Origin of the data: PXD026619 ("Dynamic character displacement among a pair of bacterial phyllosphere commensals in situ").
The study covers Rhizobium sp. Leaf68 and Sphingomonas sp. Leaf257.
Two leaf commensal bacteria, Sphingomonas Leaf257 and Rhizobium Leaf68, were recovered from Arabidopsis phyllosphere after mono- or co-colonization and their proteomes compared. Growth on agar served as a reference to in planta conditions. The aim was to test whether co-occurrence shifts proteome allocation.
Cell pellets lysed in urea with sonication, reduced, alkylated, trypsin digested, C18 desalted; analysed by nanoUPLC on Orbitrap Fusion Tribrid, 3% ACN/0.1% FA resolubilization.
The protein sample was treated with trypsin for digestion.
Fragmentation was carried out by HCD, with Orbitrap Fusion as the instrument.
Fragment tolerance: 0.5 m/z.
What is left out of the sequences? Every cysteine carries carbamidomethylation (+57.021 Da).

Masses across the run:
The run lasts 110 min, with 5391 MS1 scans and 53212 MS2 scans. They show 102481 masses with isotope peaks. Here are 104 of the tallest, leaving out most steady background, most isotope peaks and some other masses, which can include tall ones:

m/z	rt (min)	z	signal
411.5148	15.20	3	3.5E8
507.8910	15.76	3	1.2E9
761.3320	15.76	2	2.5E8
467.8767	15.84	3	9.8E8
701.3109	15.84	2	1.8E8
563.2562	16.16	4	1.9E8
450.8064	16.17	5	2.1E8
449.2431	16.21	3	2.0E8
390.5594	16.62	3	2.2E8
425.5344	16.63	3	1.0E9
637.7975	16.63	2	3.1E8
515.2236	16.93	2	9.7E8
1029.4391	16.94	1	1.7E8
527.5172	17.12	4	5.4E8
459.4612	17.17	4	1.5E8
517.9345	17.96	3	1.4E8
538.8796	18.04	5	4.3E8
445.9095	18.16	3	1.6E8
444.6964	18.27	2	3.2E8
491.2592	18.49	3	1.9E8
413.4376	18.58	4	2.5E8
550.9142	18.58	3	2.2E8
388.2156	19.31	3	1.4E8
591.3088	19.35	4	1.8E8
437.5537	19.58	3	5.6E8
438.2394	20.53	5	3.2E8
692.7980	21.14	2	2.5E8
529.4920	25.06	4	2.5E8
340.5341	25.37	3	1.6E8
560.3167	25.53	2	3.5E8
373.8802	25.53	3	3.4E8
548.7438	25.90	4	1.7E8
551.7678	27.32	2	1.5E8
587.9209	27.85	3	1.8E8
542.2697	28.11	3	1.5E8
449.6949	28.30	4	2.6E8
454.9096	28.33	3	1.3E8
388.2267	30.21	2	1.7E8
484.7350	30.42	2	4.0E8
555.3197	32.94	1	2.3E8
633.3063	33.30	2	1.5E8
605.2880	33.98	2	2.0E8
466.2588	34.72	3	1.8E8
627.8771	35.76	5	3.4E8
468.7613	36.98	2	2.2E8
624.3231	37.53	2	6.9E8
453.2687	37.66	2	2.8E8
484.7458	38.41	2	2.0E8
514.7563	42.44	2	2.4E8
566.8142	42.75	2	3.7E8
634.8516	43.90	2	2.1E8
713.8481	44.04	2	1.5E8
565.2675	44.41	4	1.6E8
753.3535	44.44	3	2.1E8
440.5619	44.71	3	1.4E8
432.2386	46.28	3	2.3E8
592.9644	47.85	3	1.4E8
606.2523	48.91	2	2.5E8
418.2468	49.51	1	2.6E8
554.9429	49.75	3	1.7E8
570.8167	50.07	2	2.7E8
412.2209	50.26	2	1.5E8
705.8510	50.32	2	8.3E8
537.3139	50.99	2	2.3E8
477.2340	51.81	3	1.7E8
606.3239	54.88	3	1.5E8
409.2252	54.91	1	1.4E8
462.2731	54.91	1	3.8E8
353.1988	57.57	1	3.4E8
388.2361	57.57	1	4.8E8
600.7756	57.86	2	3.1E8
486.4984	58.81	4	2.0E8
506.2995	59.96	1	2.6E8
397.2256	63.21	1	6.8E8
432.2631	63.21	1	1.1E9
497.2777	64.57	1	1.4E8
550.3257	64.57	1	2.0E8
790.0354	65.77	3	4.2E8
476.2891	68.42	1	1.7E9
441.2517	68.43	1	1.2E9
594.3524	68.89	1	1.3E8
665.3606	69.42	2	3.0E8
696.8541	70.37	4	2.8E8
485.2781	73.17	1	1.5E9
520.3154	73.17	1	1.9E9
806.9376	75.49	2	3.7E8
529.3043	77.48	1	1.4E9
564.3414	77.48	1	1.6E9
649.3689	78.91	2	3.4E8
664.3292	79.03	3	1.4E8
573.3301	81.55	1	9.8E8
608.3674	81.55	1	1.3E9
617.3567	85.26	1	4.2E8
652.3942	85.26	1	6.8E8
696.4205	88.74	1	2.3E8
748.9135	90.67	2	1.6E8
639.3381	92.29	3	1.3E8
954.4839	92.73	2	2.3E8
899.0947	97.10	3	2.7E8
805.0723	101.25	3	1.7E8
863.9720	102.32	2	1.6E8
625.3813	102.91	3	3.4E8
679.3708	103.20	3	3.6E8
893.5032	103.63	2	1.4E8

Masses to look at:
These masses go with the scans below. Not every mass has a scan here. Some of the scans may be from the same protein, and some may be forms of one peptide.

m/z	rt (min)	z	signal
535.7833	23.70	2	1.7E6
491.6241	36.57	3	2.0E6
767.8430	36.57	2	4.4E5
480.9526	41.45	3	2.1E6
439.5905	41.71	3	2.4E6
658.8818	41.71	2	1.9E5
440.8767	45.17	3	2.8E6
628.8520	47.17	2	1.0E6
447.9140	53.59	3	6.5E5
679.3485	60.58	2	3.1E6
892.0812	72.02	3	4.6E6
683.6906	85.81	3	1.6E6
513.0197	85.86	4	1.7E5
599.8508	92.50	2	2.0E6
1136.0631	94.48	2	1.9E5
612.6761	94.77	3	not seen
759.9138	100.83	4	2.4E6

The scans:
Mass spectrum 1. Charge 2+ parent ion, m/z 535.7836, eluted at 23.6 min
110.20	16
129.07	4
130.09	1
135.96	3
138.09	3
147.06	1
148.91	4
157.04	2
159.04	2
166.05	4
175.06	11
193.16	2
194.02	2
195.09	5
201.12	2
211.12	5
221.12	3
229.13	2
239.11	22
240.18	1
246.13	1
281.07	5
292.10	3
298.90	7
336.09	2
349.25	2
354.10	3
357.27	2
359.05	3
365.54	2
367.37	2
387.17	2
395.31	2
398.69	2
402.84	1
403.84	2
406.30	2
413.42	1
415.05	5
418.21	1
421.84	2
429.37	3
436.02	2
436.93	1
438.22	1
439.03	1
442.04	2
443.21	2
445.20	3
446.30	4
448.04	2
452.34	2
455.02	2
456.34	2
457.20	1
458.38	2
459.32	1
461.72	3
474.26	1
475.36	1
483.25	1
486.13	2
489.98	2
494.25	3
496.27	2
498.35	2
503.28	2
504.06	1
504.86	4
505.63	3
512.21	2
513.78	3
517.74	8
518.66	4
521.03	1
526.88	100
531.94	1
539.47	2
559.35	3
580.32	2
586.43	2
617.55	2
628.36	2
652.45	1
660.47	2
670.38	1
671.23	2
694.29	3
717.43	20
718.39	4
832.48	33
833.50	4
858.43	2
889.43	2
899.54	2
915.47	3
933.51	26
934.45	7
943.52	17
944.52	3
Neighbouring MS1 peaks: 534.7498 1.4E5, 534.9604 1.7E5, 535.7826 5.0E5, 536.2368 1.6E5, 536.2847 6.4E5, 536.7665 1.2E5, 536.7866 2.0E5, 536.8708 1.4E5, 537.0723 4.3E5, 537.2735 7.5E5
Fragment matches:
y1	175.06
y4	446.30
y5	559.35
y7	717.43
y8	832.48
y9	933.51
b2	239.11
b3	354.10
y1-18	157.04
y2-17	229.13
y9-18	915.47
b2-18	221.12
b5-18	494.25
b7-18	694.29
a2	211.12
prec-18^2	526.88
y7 iso1	718.39
y8 iso1	833.50
y9 iso1	934.45
Call: HTDGTISIAR [near certain]

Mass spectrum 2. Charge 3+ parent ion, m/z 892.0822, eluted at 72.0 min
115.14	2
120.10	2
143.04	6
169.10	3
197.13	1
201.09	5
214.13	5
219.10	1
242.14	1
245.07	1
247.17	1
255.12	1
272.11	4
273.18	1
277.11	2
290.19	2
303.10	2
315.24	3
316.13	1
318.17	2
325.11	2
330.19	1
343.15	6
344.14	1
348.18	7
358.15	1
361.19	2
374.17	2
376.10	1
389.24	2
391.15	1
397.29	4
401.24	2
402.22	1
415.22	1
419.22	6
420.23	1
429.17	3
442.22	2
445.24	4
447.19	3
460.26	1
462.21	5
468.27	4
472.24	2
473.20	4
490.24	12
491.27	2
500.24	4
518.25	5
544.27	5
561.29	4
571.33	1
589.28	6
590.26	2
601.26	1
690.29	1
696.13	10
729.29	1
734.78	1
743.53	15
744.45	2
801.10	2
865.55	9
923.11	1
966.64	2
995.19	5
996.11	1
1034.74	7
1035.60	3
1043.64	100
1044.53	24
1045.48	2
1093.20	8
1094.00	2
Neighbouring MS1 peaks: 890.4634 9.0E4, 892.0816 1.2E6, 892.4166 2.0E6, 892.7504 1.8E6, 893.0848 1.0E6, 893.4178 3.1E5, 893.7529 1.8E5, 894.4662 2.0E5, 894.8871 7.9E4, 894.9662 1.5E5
Fragment matches:
y2	272.11
y4	468.27
y13^2	743.53
y15^2	865.55
y17^2	966.64
y18^2	995.19
y19^2	1043.64
y19^3	696.13
y20^2	1093.20
b2	143.04
b3	214.13
b4	343.15
b5	490.24
b6	589.28
b4-18	325.11
b5-18	472.24
a5	462.21
a6	561.29
b5 iso1	491.27
b6 iso1	590.26
Call: AAAEFVPGSDEDGGGRWNFNEPVPR [near certain]

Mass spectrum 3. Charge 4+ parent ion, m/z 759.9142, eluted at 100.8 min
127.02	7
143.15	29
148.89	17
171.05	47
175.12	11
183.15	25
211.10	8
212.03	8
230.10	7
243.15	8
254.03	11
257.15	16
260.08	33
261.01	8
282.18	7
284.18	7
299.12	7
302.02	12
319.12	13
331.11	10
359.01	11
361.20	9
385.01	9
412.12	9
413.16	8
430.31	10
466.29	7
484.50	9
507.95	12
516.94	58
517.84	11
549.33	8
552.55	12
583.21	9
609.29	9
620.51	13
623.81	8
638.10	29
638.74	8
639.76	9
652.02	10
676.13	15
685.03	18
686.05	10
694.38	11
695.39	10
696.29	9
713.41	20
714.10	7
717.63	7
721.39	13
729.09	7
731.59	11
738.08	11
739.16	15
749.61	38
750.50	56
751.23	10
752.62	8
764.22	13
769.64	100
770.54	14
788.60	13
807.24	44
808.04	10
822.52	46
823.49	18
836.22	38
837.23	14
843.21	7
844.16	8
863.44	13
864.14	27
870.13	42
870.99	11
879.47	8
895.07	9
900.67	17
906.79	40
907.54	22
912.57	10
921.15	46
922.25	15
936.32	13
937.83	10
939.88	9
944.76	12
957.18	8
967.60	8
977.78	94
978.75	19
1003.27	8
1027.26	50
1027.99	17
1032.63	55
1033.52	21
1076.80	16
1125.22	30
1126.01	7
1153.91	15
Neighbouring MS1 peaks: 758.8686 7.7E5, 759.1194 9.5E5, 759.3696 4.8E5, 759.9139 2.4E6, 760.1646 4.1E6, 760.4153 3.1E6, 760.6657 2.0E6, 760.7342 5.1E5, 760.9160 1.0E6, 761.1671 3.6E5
Fragment matches:
y1	175.12
y4	549.33
y5	620.51
y6	721.39
y7	822.52
y9	1032.63
y9^2	516.94
y10^2	552.55
y13^2	749.61
y14^2	807.24
y15^2	863.44
y16^2	921.15
y17^2	977.78
y18^2	1027.26
y19^2	1076.80
y20^2	1125.22
y20^3	750.50
y21^2	1153.91
y21^3	769.64
y23^3	836.22
y24^3	870.13
b2	171.05
b4	430.31
b7	731.59
b8	788.60
b19^2	1003.27
b3-18	284.18
a2	143.15
y7 iso1	823.49
y9 iso1	1033.52
Call: VAMQTSLGPVVLDLDRTHAPITTANFLR [near certain]

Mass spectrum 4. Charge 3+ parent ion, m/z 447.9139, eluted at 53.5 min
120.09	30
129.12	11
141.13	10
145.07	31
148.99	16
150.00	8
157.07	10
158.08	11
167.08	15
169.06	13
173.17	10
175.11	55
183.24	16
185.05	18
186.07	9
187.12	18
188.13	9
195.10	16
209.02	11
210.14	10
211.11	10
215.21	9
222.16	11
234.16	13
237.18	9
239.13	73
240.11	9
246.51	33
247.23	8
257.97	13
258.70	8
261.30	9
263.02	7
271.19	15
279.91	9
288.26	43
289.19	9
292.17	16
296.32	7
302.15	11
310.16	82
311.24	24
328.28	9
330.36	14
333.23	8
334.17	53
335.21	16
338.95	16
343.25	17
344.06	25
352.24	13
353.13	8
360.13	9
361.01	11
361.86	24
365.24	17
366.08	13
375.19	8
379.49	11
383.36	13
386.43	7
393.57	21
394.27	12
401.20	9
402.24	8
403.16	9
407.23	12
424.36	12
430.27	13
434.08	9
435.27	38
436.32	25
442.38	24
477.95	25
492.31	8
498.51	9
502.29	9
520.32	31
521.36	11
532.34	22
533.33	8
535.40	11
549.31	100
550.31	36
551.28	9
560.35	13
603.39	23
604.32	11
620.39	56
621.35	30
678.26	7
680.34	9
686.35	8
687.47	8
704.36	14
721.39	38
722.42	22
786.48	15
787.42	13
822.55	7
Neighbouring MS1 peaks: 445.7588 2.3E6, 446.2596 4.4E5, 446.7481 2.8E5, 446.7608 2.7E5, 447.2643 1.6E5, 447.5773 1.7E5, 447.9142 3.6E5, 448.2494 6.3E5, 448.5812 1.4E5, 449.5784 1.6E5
Against scan 3, this peptide measures about 1694.91 Da lighter. The peaks in common include scan 3's y1, y4, y5, y6 and y7.
Fragment matches:
y1	175.11
y2	288.26
y3	435.27
y4	549.31
y5	620.39
y6	721.39
y7	822.55
b2	239.13
b3	310.16
b4	407.23
b5	520.32
y1-17	158.08
y2-17	271.19
y4-17	532.34
b3-18	292.17
b5-18	502.29
a2	211.11
b7-18 or y6-17	704.36
immonium F	120.09
b5 iso1	521.36
y4-17 iso1	533.33
y4 iso1	550.31
Call: THAPITTANFLR [near certain]

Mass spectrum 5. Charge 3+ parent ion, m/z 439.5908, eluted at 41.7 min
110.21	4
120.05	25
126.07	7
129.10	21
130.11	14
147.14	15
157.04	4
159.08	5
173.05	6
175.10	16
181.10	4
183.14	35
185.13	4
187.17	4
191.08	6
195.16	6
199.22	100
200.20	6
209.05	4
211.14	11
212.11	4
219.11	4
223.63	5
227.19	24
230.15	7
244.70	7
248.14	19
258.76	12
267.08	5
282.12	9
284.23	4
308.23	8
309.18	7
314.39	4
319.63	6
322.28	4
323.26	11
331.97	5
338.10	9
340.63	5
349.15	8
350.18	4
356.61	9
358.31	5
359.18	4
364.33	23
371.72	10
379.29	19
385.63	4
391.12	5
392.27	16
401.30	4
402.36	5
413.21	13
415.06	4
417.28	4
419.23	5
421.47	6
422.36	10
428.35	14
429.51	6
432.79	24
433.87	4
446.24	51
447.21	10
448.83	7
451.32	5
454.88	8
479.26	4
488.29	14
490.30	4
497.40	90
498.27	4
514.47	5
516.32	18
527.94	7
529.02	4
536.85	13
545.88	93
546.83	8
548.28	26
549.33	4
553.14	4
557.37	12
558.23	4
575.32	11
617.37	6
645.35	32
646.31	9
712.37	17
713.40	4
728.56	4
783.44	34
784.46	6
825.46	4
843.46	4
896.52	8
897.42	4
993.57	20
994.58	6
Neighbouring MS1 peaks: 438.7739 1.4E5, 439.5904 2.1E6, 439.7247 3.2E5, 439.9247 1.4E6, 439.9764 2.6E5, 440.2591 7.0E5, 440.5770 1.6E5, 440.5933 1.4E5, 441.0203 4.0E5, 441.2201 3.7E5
Fragment matches:
y1	147.14
y2	248.14
y3	349.15
y3^2	175.10
y4	446.24
y5	575.32
y6	712.37
y6^2	356.61
y7	783.44
y7^2	392.27
y8	896.52
y8^2	448.83
y9	993.57
y9^2	497.40
y10^2	545.88
y10^3	364.33
b2	227.19
b7^2	371.72
y1-18	129.10
y2-18	230.15
y5-18	557.37
y9-18^2	488.29
y10-18^2	536.85
b5-18	516.32
a2	199.22
y4 iso1	447.21
y5-18 iso1	558.23
y6 iso1	713.40
y7 iso1	784.46
y8 iso1	897.42
y9 iso1	994.58
Call: ILPPIAHEPTTK [near certain]

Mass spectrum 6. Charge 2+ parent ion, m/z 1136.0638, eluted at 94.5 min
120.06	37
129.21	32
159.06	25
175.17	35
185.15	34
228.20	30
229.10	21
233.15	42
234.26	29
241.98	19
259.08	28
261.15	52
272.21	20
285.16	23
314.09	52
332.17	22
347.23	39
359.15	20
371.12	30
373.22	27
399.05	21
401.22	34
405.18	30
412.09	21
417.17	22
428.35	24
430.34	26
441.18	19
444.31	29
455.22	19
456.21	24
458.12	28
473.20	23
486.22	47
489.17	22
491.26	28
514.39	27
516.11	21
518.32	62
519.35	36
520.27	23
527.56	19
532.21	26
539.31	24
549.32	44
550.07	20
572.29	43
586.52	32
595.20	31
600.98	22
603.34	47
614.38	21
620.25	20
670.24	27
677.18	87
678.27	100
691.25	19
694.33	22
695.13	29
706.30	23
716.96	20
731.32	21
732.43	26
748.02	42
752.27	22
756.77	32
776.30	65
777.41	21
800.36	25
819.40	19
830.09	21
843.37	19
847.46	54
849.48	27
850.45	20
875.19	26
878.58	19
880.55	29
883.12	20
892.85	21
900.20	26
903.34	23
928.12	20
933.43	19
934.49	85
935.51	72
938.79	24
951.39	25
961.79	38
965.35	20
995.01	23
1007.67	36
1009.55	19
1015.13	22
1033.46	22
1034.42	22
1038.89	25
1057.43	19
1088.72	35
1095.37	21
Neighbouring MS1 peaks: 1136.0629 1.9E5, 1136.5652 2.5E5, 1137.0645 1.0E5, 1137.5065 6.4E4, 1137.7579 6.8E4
Fragment matches:
y1	175.17
y3	347.23
y5	549.32
y6	620.25
y8	776.30
y9	847.46
y10	934.49
y11	1033.46
b2	261.15
b3	332.17
b5	518.32
b7	732.43
y2-18	228.20
a2	233.15
a6 or y6-17	603.34
y8 iso1	777.41
Call: FIAGELTTEEFVSAVGASDTAR [near certain]

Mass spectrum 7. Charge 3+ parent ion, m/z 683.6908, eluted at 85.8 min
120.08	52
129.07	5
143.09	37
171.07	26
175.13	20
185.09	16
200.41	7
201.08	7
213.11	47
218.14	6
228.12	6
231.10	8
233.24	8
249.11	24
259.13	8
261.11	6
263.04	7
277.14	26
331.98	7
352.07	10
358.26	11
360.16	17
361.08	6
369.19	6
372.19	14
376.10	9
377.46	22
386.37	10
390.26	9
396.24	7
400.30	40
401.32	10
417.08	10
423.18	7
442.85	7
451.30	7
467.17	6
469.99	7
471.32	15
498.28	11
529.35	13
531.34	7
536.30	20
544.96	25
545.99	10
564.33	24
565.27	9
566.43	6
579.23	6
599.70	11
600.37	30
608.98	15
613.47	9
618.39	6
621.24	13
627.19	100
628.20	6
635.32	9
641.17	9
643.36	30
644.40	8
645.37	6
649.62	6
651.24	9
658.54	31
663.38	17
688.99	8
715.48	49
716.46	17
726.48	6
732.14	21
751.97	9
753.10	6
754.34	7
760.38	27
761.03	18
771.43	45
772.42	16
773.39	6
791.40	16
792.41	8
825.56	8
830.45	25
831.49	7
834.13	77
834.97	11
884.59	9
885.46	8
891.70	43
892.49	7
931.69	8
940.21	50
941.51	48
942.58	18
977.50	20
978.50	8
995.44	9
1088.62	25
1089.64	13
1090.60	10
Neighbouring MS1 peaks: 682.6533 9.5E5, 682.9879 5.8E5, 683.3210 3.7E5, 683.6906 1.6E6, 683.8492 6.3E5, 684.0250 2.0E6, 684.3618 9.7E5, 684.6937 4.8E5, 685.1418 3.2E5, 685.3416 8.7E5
Fragment matches:
y1	175.13
y3	400.30
y4	529.35
y5	643.36
y6	771.43
y6^2	386.37
y7	884.59
y7^2	442.85
y8	941.51
y8^2	471.32
y9	1088.62
y9^2	544.96
y10^2	608.98
y11^2	658.54
y12^2	732.14
y13^2	760.38
y14^2	834.13
y15^2	891.70
y16^2	940.21
y16^3	627.19
b2	171.07
a2	143.09
immonium F	120.08
y3 iso1	401.32
y5 iso1	644.40
y6 iso1	772.42
y8 iso1	942.58
y9 iso1	1089.64
Call: VAPDFGFVQFGIQNEPKR [near certain]

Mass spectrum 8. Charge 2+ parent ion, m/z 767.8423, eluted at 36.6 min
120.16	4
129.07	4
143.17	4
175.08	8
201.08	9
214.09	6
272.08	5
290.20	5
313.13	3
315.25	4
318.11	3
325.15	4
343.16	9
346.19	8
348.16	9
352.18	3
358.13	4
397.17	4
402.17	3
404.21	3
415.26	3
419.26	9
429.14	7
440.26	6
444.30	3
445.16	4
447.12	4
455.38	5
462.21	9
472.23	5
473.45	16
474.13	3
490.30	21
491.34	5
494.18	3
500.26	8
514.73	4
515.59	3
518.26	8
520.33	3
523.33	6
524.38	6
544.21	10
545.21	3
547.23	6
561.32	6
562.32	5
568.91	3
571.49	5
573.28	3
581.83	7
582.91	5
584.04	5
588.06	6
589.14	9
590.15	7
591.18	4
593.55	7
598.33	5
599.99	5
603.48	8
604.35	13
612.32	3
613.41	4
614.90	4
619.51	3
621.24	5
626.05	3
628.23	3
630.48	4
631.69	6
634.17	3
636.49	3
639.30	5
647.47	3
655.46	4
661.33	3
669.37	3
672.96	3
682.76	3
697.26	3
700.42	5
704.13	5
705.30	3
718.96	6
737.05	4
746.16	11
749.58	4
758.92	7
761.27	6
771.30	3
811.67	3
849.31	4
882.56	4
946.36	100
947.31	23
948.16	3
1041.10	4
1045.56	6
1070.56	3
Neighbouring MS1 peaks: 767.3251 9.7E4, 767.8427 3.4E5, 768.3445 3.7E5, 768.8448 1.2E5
Against scan 2, the neutral mass is about 1139.55 Da lighter. The peaks in common include that scan's b2, b4, b5 and b6.
Fragment matches:
y1	175.08
y4	346.19
y9	849.31
y10	946.36
b2	143.17
b4	343.16
b5	490.30
b6	589.14
b4-18	325.15
b5-18	472.23
a4	315.25
a5	462.21
a6	561.32
immonium F	120.16
b5 iso1	491.34
y10 iso1	947.31
Call: AAAEFVPGSDEDGGGR [near certain]

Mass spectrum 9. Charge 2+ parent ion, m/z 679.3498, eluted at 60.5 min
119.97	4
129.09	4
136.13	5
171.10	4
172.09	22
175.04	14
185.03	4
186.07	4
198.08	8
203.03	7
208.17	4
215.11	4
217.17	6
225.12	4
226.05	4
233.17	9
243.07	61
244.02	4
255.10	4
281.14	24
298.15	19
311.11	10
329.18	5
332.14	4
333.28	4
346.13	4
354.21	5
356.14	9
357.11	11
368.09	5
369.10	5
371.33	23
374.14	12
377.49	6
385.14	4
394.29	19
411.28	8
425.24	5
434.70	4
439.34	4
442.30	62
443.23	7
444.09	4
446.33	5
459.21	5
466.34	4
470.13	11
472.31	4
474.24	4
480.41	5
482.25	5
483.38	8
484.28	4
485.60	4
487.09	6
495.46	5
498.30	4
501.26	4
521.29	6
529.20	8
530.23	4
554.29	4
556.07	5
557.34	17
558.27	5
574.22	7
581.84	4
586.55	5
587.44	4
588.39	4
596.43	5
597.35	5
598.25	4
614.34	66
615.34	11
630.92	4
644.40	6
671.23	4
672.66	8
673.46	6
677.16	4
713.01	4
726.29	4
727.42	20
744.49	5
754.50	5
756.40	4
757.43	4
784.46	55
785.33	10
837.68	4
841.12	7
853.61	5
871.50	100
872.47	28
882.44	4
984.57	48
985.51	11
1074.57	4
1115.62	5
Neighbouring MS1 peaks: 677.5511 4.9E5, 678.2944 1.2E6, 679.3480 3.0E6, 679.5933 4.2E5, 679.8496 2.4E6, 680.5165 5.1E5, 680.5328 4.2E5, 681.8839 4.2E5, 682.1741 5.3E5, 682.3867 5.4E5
Fragment matches:
y1	175.04
y3	371.33
y4	442.30
y5	557.34
y6	614.34
y7	727.42
y8	784.46
y9	871.50
y10	984.57
y11	1115.62
b2	172.09
b3	243.07
b4	374.14
b6	574.22
b8	744.49
y3-17	354.21
y4-17	425.24
y6-17	597.35
b3-18	225.12
b3-17	226.05
b4-18	356.14
b4-17	357.11
b5-17	470.13
b8-18	726.29
a3	215.11
a4	346.13
a5	459.21
y4 iso1	443.23
y6 iso1	615.34
y8 iso1	785.33
y9 iso1	872.47
y10 iso1	985.51
Call: GNAMLSGLGDAPVR [near certain]

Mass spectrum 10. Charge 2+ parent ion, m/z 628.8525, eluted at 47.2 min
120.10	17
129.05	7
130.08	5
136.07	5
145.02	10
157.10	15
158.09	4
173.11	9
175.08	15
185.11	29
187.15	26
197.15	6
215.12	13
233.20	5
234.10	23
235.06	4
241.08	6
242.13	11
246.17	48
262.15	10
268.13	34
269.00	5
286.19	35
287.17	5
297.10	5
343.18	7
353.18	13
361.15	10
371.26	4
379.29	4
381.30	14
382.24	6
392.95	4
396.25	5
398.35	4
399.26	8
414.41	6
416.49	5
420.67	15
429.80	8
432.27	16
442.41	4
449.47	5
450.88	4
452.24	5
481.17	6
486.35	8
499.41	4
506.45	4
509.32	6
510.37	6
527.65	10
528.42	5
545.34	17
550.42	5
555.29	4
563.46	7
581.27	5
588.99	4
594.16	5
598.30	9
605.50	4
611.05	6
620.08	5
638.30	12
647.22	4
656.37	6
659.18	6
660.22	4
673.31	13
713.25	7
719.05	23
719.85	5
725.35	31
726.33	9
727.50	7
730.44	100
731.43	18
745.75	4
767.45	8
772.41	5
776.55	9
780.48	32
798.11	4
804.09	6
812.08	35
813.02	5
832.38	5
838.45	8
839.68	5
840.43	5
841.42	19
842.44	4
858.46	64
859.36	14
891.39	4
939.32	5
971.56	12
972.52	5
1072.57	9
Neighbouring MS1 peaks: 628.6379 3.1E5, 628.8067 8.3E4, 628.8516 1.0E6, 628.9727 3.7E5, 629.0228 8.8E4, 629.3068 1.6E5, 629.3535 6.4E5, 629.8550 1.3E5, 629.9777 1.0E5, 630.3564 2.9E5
Fragment matches:
y1	175.08
y2	246.17
y3	361.15
y4	432.27
y5	545.34
y6	673.31
y7	730.44
y8	858.46
y8^2	429.80
y9	971.56
y9^2	486.35
y10	1072.57
b2	185.11
b3	286.19
b4	399.26
y3-18	343.18
y6-17	656.37
y8-18	840.43
y8-17	841.42
b3-18	268.13
b4-18	381.30
b5-18	509.32
b5-17	510.37
a4	371.26
a5	499.41
a2 or y1-18	157.10
y7 iso1	731.43
y8-17 iso1	842.44
y8 iso1	859.36
y9 iso1	972.52
Call: LATIQGQLADAR [near certain]

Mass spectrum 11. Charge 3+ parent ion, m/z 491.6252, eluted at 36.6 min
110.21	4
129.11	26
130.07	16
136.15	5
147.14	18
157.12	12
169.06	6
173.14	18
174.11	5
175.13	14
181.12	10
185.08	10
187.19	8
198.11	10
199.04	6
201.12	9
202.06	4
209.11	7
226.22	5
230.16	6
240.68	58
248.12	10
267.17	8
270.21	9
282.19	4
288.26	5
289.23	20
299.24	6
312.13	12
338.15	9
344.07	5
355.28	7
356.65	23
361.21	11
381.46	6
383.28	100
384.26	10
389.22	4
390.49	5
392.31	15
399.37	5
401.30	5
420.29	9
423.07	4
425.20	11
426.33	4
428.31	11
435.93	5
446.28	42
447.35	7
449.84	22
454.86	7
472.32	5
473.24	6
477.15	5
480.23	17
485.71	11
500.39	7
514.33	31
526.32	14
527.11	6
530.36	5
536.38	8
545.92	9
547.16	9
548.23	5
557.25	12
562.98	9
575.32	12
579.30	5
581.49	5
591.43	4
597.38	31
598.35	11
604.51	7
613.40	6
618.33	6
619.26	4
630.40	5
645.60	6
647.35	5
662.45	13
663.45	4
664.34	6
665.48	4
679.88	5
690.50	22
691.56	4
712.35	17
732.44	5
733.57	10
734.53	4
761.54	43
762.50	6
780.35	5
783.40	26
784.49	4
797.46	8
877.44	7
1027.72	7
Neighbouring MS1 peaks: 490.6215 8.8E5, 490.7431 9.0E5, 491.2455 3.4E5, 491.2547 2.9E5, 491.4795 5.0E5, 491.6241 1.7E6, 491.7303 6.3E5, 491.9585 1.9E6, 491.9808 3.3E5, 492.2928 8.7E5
Relative to scan 5, this peptide measures about 156.10 Da heavier. The peaks in common include that scan's y3^2, y4, y5, y6, y6^2, y7, y7^2 and y10^2. Moved by the same mass, divided by the ion's charge: scan 5's b2 to 383.28 (b3 here), b7^2 to 449.84 (b8^2 here).
Fragment matches:
y1	147.14
y2	248.12
y3^2	175.13
y4	446.28
y5	575.32
y6	712.35
y6^2	356.65
y7	783.40
y7^2	392.31
y10^2	545.92
b2	270.21
b3	383.28
b4	480.23
b4^2	240.68
b5^2	289.23
b6	690.50
b7	761.54
b7^2	381.46
b8^2	449.84
b9	1027.72
b9^2	514.33
b10^2	562.98
b11^2	613.40
y2-18	230.16
y4-18	428.31
a3	355.28
a1 or y1-18	129.11
prec-18^3	485.71
immonium H	110.21
b3 iso1	384.26
y4 iso1	447.35
b6 iso1	691.56
b7 iso1	762.50
y7 iso1	784.49
Call: RILPPIAHEPTTK [near certain]

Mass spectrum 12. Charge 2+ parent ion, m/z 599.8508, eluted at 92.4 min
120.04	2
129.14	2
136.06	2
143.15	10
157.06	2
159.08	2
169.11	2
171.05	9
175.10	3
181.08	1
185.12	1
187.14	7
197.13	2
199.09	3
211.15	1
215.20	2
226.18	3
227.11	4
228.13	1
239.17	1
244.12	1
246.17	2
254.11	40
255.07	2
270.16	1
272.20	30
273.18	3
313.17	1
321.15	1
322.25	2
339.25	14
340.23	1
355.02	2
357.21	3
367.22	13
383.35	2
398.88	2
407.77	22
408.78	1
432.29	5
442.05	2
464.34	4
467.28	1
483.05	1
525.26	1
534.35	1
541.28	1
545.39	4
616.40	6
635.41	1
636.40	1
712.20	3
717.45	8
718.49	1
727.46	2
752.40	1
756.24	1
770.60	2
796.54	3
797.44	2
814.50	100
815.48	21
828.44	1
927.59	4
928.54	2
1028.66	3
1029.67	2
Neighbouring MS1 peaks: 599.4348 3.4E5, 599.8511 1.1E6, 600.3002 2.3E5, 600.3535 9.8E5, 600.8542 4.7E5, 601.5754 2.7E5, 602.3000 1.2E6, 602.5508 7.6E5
Fragment matches:
y1	175.10
y2	246.17
y3	432.29
y4	545.39
y5	616.40
y6	717.45
y7	814.50
y7^2	407.77
y8	927.59
y9	1028.66
b2	171.05
b3	272.20
y7-18	796.54
y7-18^2	398.88
b3-18	254.11
b4-18	367.22
a2	143.15
a4	357.21
immonium W	159.08
y6 iso1	718.49
y7 iso1	815.48
y8 iso1	928.54
y9 iso1	1029.67
Call: GLTLPTAIWAR [near certain]

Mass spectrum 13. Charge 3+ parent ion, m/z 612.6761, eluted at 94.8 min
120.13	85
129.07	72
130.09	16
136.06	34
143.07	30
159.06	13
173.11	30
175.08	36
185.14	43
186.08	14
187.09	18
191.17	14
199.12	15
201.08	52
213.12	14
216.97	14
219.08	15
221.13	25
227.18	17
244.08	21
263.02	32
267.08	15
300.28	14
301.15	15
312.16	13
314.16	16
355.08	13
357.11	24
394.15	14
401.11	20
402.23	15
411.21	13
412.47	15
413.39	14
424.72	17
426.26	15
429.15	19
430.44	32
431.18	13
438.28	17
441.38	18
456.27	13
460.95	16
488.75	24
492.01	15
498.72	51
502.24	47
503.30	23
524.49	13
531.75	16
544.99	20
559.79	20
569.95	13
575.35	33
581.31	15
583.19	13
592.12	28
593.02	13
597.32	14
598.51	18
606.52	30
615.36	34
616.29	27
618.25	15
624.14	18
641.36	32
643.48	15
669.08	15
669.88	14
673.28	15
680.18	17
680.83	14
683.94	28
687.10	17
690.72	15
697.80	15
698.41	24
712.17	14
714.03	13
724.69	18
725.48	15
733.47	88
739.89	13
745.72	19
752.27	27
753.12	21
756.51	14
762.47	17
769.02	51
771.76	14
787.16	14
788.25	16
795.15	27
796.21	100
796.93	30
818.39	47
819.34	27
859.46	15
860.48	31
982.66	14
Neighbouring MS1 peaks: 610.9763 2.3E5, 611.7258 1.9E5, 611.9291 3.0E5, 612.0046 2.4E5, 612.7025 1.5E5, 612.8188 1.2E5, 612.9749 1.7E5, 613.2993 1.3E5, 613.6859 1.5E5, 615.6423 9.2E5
Fragment matches: -
Call: no peptide assigned

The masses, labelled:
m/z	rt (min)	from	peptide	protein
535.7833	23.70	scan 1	HTDGTISIAR	peptidylprolyl isomerase (A0ABU5LSM0)
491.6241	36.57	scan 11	RILPPIAHEPTTK	peptidylprolyl isomerase (A0ABU5LSM0)
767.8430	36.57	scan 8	AAAEFVPGSDEDGGGR	SAM-dependent methyltransferase (A0A147J762)
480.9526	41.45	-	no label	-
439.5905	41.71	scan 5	ILPPIAHEPTTK	peptidylprolyl isomerase (A0ABU5LSM0)
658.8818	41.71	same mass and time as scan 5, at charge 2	ILPPIAHEPTTK	peptidylprolyl isomerase (A0ABU5LSM0)
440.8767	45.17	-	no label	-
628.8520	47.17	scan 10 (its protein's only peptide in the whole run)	LATIQGQLADAR	Chain-length determining protein (A0A7Y7URW4) (rests on one peptide)
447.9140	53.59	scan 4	THAPITTANFLR	peptidylprolyl isomerase (A0ABU5LSM0)
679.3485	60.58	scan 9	GNAMLSGLGDAPVR	SAM-dependent methyltransferase (A0A147J762)
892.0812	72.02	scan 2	AAAEFVPGSDEDGGGRWNFNEPVPR	SAM-dependent methyltransferase (A0A147J762)
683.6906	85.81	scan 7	VAPDFGFVQFGIQNEPKR	peptidylprolyl isomerase (A0ABU5LSM0)
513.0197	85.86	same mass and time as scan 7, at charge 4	VAPDFGFVQFGIQNEPKR	peptidylprolyl isomerase (A0ABU5LSM0)
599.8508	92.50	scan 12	GLTLPTAIWAR	SAM-dependent methyltransferase (A0A147J762)
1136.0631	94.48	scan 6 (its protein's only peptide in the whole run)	FIAGELTTEEFVSAVGASDTAR	Antitoxin VbhA family protein (A0A7Y7QZA7) (rests on one peptide)
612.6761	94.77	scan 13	no label	-
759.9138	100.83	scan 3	VAMQTSLGPVVLDLDRTHAPITTANFLR	a variant or close relative of peptidylprolyl isomerase (A0ABU5LSM0)

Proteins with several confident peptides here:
- Scans 1, 3, 4, 5, 7 and 11: 6 peptides of peptidylprolyl isomerase (N4G62_12935, A0ABU5LSM0, Sphingomonas sanguinis) or of its close relatives.
- Scans 2, 8, 9 and 12: 4 peptides of SAM-dependent methyltransferase (NS258_11625, A0A147J762, Sphingomonas sanguinis). These scans cover residues 51-75, 158-171 and 276-286 of its 289 residues.